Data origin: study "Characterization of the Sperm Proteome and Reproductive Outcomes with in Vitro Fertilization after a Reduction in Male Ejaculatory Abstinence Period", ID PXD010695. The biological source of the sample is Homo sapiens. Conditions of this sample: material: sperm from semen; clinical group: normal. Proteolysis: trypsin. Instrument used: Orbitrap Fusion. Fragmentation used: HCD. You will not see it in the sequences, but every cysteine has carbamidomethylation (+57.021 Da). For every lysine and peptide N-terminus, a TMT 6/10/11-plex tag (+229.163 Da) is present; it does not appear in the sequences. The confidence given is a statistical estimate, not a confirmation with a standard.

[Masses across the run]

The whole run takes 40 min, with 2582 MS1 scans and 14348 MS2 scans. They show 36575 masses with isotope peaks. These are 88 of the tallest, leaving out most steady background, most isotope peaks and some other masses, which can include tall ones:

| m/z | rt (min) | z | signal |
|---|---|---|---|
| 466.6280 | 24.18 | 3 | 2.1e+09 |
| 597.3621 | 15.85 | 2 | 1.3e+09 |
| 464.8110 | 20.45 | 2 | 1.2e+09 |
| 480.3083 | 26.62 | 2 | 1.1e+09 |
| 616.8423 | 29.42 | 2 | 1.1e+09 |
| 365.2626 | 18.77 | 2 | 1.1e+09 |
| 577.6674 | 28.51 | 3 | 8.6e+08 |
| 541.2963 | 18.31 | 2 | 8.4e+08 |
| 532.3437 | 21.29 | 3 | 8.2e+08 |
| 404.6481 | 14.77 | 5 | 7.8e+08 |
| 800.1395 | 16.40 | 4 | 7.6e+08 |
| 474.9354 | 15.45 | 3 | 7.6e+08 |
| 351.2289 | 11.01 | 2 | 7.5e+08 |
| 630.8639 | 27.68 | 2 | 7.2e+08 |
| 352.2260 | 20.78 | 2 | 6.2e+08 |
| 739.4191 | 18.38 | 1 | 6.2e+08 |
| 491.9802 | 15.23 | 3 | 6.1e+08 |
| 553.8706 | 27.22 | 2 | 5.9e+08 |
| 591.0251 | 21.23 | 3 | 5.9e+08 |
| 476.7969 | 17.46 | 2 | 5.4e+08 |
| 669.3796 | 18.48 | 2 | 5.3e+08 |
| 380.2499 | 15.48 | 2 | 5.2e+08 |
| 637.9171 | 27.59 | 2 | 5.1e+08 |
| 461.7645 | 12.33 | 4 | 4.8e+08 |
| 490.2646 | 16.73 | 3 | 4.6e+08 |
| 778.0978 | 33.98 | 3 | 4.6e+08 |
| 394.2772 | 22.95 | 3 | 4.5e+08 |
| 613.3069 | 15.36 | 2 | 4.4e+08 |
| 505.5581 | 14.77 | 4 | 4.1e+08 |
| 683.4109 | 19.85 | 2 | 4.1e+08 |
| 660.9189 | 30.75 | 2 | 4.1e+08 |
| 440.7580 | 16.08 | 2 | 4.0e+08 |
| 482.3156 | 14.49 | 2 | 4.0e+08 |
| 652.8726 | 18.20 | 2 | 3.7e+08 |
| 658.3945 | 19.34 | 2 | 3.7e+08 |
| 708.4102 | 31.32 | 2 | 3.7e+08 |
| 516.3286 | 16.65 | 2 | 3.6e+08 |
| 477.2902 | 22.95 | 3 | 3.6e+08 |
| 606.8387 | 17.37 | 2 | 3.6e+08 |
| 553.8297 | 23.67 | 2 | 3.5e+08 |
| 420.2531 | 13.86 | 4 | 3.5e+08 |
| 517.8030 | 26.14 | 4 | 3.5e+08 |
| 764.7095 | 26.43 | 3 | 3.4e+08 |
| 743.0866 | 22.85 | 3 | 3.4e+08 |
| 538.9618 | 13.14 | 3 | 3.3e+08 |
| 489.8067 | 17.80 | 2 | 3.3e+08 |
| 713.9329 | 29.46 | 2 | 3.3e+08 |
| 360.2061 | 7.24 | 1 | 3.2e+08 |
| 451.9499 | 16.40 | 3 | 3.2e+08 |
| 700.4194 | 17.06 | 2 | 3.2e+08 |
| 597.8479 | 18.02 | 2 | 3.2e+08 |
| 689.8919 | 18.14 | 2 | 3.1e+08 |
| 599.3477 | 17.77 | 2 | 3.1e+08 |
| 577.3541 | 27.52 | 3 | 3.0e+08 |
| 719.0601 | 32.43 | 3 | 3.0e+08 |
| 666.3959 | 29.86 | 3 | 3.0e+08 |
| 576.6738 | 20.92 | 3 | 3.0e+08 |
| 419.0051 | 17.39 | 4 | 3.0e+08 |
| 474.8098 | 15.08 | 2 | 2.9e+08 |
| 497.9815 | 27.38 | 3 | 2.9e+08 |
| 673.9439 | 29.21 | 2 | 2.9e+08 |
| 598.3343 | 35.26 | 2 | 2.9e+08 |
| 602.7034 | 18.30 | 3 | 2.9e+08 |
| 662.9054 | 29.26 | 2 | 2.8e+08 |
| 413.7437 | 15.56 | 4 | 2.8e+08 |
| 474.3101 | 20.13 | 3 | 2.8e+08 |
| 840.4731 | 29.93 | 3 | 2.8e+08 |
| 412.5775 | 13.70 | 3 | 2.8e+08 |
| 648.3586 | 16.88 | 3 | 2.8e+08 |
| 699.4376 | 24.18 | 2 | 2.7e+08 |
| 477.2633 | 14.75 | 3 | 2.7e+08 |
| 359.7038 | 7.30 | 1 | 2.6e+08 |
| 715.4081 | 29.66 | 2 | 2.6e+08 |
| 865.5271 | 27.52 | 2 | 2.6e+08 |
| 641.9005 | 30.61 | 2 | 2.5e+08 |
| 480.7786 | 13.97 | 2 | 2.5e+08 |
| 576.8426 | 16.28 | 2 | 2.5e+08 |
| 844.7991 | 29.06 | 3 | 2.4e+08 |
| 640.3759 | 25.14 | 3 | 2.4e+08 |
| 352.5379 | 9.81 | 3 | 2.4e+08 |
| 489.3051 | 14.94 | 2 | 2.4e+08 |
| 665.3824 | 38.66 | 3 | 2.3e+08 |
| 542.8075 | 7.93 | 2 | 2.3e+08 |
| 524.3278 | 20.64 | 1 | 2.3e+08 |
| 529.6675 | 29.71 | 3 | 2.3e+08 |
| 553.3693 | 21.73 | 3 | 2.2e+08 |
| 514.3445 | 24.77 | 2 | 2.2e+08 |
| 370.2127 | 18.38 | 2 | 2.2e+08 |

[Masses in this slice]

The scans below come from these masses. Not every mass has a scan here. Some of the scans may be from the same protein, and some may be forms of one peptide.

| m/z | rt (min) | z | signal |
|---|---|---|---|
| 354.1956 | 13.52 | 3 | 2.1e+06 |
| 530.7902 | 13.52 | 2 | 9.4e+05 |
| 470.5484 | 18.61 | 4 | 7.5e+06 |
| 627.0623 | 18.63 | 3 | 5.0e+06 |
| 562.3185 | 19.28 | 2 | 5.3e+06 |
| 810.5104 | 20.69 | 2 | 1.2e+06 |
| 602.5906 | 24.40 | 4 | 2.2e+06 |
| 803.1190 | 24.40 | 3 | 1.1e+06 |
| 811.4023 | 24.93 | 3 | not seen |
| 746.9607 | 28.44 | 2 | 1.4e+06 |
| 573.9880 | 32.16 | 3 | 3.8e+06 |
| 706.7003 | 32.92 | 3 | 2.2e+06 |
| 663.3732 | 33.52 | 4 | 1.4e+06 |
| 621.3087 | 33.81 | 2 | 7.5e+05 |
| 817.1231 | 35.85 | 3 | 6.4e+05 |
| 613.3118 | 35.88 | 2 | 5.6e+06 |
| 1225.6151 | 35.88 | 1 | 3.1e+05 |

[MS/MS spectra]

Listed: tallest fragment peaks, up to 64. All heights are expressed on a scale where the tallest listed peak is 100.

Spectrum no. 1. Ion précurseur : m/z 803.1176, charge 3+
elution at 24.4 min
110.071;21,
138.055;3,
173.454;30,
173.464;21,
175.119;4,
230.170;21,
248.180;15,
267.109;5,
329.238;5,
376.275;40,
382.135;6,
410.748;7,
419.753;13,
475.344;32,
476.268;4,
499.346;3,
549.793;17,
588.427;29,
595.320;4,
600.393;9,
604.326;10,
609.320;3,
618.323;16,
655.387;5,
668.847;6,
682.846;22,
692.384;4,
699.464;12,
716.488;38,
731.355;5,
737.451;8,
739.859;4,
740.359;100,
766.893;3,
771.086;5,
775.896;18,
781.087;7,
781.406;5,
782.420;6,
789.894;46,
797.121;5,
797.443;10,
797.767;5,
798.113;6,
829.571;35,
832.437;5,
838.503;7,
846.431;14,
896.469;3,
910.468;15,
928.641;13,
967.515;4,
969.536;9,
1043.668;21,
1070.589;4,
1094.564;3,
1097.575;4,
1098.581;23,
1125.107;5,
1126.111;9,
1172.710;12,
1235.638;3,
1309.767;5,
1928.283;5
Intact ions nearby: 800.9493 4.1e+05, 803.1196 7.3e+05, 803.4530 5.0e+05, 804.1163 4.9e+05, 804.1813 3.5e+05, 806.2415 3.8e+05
Potential peptides:
  VGLTHTMEHEDVIQIVK	99%
Peak identities: b11 2+ at 740.359, b12 2+ at 789.894, y1 at 376.275, y4 at 716.488, y5 at 829.571, y2 at 475.344, y3 at 588.427, b8 at 1098.581, b10 2+ at 682.846, imm H at 110.071, intact tag at 230.170, y7 at 1043.668, b8 2+ at 549.793, b9 2+ at 618.323, b14 2+ at 910.468, b13 2+ at 846.431, y6 at 928.641, b6 2+ at 419.753, y8 at 1172.710, y4-NH3 at 699.464, prec-NH3 3+ at 797.443, b7 at 969.536, b4 at 600.393, b5 at 737.451, b6-H2O 2+ at 410.748, b6 at 838.503, internal-HED at 382.135, b11-H2O 2+ at 731.355, y9 2+ at 655.387, b1 at 329.238, prec-H2O 3+ at 797.121, y9 at 1309.767, internal-EH at 267.109, a8 at 1070.589, b7-H2O 2+ at 476.268, b3 at 499.346, b9 at 1235.638, b9-H2O 2+ at 609.320

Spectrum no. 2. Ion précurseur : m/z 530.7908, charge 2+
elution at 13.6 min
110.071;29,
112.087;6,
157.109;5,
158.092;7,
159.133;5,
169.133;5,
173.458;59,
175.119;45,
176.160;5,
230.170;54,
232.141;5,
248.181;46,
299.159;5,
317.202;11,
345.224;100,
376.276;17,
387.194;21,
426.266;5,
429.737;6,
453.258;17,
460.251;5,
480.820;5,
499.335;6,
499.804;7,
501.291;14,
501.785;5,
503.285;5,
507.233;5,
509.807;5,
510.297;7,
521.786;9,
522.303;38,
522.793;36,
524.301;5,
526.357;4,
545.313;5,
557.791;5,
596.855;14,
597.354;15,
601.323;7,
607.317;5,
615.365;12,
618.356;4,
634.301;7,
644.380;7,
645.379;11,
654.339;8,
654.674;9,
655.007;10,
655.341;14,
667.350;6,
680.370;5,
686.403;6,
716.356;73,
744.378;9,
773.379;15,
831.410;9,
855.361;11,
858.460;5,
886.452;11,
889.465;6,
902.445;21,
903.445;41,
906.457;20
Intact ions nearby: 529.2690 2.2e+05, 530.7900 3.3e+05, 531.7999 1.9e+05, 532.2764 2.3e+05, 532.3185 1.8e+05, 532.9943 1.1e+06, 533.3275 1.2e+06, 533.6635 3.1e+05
Potential peptides:
  SHFDGIR	99%
Peak identities: y3 at 345.224, b4 at 716.356, intact tag at 230.170, y1 at 175.119, imm H at 110.071, b5 2+ at 387.194, b5 at 773.379, b1 at 317.202, y6 at 744.378, prec-H2O 2+ at 521.786, y1-NH3 at 158.092, imm R-NH3 at 112.087, y5 at 607.317, y4 at 460.251, y1-H2O at 157.109, a2 at 426.266

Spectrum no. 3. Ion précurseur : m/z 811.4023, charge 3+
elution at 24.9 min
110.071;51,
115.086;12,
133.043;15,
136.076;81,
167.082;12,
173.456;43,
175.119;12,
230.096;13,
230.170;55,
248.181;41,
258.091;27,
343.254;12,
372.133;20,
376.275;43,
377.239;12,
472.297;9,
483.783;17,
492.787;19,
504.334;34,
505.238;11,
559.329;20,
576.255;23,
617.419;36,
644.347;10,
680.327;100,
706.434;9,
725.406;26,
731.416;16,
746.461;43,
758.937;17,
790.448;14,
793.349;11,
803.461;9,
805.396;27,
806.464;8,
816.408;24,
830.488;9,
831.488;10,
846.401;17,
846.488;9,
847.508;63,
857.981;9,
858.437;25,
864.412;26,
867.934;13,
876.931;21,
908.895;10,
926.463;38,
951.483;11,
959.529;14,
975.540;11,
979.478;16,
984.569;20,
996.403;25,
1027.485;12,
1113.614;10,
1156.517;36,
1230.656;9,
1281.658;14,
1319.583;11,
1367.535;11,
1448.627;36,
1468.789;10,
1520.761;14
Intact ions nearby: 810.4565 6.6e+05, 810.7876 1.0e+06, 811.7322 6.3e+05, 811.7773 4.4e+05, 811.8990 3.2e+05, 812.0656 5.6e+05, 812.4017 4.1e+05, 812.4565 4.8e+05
Potential peptides:
  FMGDPSYEYEHTELQK	99%
Peak identities: b4 at 680.327, imm Y at 136.076, y5 at 847.508, intact tag at 230.170, imm H at 110.071, y1 at 376.275, y4 at 746.461, b8 at 1156.517, b10 at 1448.627, y3 at 617.419, y2 at 504.334, prec-H2O 3+ at 805.396, b6 at 864.412, y12 2+ at 876.931, y6 at 984.569, y6 2+ at 492.787, y6-H2O 2+ at 483.783, b6-H2O at 846.401, y12-H2O 2+ at 867.934, b1 at 377.239, b7 at 1027.485, b9 at 1319.583, b11 2+ at 793.349, y7 at 1113.614, y5-NH3 isotope at 831.488, y5-NH3 at 830.488

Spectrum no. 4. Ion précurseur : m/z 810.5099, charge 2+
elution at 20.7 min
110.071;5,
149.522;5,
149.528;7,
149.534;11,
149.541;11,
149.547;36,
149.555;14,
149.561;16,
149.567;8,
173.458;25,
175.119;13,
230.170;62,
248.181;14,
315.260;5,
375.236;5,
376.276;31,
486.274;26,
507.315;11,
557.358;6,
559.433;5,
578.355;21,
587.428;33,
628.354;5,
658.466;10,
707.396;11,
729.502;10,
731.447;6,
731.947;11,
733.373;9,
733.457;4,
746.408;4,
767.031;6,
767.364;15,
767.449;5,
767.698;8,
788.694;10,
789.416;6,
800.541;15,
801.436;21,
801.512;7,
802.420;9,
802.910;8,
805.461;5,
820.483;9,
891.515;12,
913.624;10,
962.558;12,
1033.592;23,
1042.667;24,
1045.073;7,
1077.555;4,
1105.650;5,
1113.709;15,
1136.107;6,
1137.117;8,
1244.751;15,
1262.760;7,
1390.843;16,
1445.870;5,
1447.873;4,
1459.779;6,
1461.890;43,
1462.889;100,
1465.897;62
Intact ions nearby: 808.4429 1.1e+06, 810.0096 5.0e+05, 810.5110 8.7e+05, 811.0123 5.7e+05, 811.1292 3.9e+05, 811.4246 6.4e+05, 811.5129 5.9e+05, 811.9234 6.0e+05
Potential peptides:
  KAAALEAMK	99%
Peak identities: intact tag at 230.170, b1 at 587.428, y1 at 376.276, b6 at 1042.667, y8 at 1033.592, y3 at 578.355, b7 at 1113.709, b8 at 1244.751, b4 at 800.541, y6 at 891.515, y7 at 962.558, y2 at 507.315, y4 at 707.396, b2 at 658.466, b3 at 729.502, b5 at 913.624, y5 at 820.483, prec-H2O 2+ at 801.512, b7 2+ at 557.358, a1 at 559.433

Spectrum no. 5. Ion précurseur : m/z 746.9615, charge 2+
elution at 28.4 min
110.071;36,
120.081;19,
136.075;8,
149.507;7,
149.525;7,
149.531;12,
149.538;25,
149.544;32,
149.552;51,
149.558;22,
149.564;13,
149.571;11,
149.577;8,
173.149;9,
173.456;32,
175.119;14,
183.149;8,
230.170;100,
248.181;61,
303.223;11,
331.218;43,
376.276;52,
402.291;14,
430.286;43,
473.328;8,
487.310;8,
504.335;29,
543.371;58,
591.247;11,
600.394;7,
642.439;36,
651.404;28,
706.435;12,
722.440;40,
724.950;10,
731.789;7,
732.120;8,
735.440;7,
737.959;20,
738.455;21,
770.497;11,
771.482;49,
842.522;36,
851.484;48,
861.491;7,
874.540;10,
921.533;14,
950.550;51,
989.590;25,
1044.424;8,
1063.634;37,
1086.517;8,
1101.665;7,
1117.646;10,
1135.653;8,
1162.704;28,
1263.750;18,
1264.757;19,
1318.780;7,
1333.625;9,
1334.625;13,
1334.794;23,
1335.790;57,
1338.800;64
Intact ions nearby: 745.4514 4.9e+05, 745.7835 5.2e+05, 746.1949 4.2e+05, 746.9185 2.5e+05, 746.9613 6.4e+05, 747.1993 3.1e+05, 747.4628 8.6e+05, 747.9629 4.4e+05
Potential peptides:
  TVLVEAFQK	99%
Peak identities: intact tag at 230.170, b3 at 543.371, y1 at 376.276, y6 at 950.550, b5 at 771.482, y5 at 851.484, b2 at 430.286, b1 at 331.218, y4 at 722.440, y7 at 1063.634, b6 at 842.522, b4 at 642.439, y2 at 504.335, y3 at 651.404, y8 at 1162.704, b7 at 989.590, prec-NH3 2+ at 738.455, prec-H2O 2+ at 737.959, imm F at 120.081, a2 at 402.291, a1 at 303.223, b8 at 1117.646, y2-NH3 at 487.310

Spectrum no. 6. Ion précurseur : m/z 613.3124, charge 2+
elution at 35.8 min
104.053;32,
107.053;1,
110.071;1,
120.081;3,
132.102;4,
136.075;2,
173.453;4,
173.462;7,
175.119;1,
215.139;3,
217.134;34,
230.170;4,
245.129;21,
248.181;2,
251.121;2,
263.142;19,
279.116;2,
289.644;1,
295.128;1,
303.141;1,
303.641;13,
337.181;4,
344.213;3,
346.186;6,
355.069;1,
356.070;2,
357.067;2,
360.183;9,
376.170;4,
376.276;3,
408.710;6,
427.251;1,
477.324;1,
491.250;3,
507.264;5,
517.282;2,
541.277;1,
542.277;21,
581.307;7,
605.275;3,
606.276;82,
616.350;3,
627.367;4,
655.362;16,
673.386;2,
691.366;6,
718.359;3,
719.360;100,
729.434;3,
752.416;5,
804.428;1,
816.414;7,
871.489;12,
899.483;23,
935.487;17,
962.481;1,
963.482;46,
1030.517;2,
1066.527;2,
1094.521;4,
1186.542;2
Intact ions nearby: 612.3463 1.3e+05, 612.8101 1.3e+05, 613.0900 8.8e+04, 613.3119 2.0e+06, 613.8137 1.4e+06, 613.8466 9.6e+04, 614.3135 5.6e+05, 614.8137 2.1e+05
Potential peptides:
  NM[Oxidation]DLPFML	99%
Peak identities: b4 at 719.360, b3 at 606.276, b6 at 963.482, internal-PF-CO at 217.134, imm M at 104.053, b6-CH4SO at 899.483, b3-CH4SO at 542.277, internal-PF at 245.129, y2 at 263.142, a6 at 935.487, b4-CH4SO at 655.362, b5 at 816.414, a4 at 691.366, b5-CH4SO at 752.416, y4 at 507.264, intact tag at 230.170, internal-PFM at 376.170, b7 at 1094.521, y1 at 132.102, b1 at 344.213, imm F at 120.081, b2 at 491.250, internal-FM-CO at 251.121, a7 at 1066.527, internal-FM at 279.116, b2-CH4SO at 427.251

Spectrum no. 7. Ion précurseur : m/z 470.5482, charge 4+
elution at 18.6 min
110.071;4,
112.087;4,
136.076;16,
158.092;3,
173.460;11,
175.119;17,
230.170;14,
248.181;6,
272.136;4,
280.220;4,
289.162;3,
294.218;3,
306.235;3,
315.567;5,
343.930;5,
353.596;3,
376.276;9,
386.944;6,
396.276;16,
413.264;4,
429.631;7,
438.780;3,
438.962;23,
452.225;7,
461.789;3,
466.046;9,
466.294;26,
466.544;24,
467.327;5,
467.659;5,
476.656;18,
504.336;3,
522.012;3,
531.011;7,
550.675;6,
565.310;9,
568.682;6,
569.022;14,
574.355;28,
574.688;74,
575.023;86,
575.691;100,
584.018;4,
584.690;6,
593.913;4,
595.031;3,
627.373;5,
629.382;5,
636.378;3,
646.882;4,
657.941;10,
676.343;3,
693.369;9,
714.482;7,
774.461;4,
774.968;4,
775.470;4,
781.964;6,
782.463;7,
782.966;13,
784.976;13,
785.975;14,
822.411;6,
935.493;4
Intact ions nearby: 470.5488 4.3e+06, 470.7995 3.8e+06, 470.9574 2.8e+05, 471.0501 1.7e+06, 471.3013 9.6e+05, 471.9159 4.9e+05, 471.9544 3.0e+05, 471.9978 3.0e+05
Potential peptides:
  KKLEQLYNR	99%
Peak identities: prec-NH3 4+ at 466.294, prec-NH3 4+ isotope at 466.544, b5 3+ at 438.962, b6 3+ at 476.656, y1 at 175.119, b4 3+ at 396.276, imm Y at 136.076, intact tag at 230.170, b8 3+ at 569.022, b5 2+ at 657.941, y5 at 693.369, y4 at 565.310, prec-H2O 4+ at 466.046, b7 3+ at 531.011, y3 at 452.225, b6 2+ at 714.482, y6 at 822.411, b2 3+ at 315.567, y8 2+ at 646.882, imm R-NH3 at 112.087, y2-NH3 at 272.136, y7 at 935.493, b4 2+ at 593.913, y1-NH3 at 158.092, b1 2+ at 294.218, y2 at 289.162, y5-NH3 at 676.343

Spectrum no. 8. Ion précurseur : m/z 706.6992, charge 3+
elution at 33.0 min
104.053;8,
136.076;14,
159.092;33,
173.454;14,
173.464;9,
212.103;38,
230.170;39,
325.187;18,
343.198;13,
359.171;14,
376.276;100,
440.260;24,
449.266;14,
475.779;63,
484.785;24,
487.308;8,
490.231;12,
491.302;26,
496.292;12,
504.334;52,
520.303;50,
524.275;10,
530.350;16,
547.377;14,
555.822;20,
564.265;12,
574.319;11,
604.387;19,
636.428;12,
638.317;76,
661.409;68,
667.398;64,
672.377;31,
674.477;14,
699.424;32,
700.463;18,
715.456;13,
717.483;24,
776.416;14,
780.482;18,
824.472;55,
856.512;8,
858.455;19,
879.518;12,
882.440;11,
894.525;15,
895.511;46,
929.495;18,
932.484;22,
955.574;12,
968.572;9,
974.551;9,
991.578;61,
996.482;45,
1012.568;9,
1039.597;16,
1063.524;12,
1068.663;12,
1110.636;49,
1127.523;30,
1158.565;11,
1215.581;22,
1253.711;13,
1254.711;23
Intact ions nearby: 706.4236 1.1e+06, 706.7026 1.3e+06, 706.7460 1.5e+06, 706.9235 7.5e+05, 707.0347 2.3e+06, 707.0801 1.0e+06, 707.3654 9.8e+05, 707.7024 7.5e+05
Potential peptides:
  FM[Oxidation]NPFNMPNLYQK	99%
Peak identities: y1 at 376.276, b3 at 638.317, y3 at 667.398, y6 at 991.578, y2 at 504.334, b6 at 996.482, intact tag at 230.170, b7 at 1127.523, b6-CH4SO at 932.484, y4 at 780.482, internal-PNL at 325.187, y5 at 894.525, imm Y at 136.076, internal-NPF at 359.171, b7-CH4SO at 1063.524, y6 2+ at 496.292, b5 at 882.440, b3-CH4SO at 574.319, b2 at 524.275, y6-NH3 at 974.551, imm M at 104.053, y2-NH3 at 487.308

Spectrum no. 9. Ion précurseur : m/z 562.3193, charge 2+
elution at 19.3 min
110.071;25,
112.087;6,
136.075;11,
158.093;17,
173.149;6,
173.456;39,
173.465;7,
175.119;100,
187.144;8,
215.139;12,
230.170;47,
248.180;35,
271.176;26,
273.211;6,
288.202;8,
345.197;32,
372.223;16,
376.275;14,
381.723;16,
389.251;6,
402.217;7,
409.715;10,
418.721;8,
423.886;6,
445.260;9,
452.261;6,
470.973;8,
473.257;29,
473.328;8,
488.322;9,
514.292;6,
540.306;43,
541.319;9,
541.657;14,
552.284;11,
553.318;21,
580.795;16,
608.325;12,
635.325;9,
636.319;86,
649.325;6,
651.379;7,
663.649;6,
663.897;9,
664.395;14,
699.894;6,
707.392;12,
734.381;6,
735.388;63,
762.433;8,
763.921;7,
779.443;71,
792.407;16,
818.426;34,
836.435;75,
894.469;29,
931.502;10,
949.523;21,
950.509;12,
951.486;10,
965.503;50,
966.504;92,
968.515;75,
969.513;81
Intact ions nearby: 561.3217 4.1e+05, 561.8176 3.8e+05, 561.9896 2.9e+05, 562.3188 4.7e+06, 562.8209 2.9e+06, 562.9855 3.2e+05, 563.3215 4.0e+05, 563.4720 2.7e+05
Potential peptides:
  DGSFTVLR	70%
  DGSFVTLR	20%
These differ by one swap of neighbours.
Peak identities (first sequence): y1 at 175.119, b4 at 636.319, b6 at 836.435, y7 at 779.443, intact tag at 230.170, b6-H2O at 818.426, b1 at 345.197, y2-NH3 at 271.176, b7 at 949.523, prec-H2O 2+ at 553.318, y1-NH3 at 158.093, a4 at 608.325, b7-H2O at 931.502, y4 at 488.322, y2 at 288.202, b2 at 402.217, imm R-NH3 at 112.087

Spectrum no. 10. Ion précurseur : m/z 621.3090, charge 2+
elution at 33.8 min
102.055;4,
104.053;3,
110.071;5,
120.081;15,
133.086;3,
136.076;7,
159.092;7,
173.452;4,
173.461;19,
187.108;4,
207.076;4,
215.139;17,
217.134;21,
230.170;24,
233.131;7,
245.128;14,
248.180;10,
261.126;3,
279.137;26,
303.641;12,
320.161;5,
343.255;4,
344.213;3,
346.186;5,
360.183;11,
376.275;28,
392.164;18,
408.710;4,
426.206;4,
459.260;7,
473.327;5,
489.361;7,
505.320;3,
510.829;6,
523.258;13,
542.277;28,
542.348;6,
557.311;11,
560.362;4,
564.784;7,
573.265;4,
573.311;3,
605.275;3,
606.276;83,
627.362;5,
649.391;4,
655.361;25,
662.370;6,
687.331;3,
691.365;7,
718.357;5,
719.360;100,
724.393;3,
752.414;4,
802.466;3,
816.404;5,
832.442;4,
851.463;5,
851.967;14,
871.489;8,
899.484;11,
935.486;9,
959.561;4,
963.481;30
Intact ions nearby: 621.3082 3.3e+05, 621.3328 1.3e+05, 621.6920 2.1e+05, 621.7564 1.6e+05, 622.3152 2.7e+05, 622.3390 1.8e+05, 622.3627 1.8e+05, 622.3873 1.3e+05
Compared with scan 6, the neutral mass is about 15.99 Da heavier. The peaks in common include scan 6's b1, b3, b4 and b6. Shifted by that mass: scan 6's y2 to 279.137, y4 to 523.258.
Potential peptides:
  NM[Oxidation]DLPFM[Oxidation]L	99%
Peak identities: b4 at 719.360, b3 at 606.276, b6 at 963.481, b3-CH4SO at 542.277, y2 at 279.137, b4-CH4SO at 655.361, intact tag at 230.170, internal-PFM[Oxidation] at 392.164, y2-CH4SO at 215.139, imm F at 120.081, y4 at 523.258, b6-CH4SO at 899.484, a6 at 935.486, y4-CH4SO at 459.260, a4 at 691.365, b5-CH4SO at 752.414, y3 at 426.206, b1 at 344.213, imm M at 104.053, y2-H2O at 261.126

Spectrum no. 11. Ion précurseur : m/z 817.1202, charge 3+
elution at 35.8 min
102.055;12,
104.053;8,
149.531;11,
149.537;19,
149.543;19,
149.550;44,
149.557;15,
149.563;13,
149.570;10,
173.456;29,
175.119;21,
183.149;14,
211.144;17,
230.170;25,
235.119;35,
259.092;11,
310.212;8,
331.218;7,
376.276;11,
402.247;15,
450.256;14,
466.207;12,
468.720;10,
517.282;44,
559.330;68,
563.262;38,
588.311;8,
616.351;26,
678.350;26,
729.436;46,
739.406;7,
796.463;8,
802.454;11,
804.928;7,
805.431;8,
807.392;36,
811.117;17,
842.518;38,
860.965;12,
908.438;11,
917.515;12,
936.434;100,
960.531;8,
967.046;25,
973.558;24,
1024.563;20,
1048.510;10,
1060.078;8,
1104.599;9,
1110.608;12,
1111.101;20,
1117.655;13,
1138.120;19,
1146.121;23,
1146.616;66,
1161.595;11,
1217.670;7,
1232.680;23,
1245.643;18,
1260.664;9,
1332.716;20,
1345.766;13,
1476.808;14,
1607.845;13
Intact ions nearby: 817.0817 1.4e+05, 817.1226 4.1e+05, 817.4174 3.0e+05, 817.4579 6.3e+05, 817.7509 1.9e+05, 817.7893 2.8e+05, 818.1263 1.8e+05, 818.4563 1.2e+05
Potential peptides:
  TADVIIMMLDATKGEVQR	99%
Peak identities: y8 2+ at 559.330, b5 at 729.436, b3 at 517.282, b6 at 842.518, b4 at 616.351, intact tag at 230.170, y15 2+ at 967.046, b7 at 973.558, y9 at 1232.680, y1 at 175.119, b15 2+ at 1024.563, b10 at 1332.716, b17 2+ at 1138.120, prec-H2O 3+ at 811.117, y11 at 1476.808, y8 at 1117.655, y10 at 1345.766, y12 at 1607.845, imm E at 102.055, y13 2+ at 860.965, y14 2+ at 917.515, b8 at 1104.599, y17 2+ at 1060.078, imm M at 104.053, y5 at 588.311, b1 at 331.218

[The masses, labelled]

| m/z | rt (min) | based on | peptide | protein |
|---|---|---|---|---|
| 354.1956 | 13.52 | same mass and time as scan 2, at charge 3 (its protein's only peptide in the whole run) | SHFDGIR | STRN (rests on one peptide) |
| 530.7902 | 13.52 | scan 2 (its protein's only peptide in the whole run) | SHFDGIR | STRN (rests on one peptide) |
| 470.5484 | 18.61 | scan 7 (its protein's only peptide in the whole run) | KKLEQLYNR | DCUN1D1 (rests on one peptide) |
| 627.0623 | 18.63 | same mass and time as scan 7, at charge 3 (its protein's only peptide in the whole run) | KKLEQLYNR | DCUN1D1 (rests on one peptide) |
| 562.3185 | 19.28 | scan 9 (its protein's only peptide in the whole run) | DGSFTVLR (uncertain) | EML5, if the peptide is right (rests on one peptide) |
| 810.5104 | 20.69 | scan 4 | KAAALEAMK | STIP1 |
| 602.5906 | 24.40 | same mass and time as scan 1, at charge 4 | VGLTHTMEHEDVIQIVK | DRG2 |
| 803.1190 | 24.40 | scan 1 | VGLTHTMEHEDVIQIVK | DRG2 |
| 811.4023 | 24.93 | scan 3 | FMGDPSYEYEHTELQK | RSPH9 |
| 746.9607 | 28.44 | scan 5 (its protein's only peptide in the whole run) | TVLVEAFQK | ARL13A (rests on one peptide) |
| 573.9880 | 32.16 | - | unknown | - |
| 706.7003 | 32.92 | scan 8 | FM[Oxidation]NPFNMPNLYQK | STIP1 |
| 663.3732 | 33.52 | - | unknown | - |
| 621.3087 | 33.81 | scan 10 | NM[Oxidation]DLPFM[Oxidation]L | RSPH9 |
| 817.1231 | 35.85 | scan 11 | TADVIIMMLDATKGEVQR | DRG2 |
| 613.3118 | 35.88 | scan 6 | NM[Oxidation]DLPFML | RSPH9 |
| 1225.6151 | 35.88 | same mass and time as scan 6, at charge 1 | NM[Oxidation]DLPFML | RSPH9 |

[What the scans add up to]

- Scans 1 and 11: 2 peptides of Developmentally-regulated GTP-binding protein 2 (DRG2, P55039). These scans cover residues 139-156 and 347-363 of its 364 residues.
- Scans 3, 6 and 10: 2 peptides of Radial spoke head protein 9 homolog (RSPH9, Q9H1X1). These scans cover residues 103-118 and 269-276 of its 276 residues.
- Scans 4 and 8: 2 peptides of Stress-induced-phosphoprotein 1 (STIP1, P31948). These scans cover residues 124-136 and 434-442 of its 543 residues.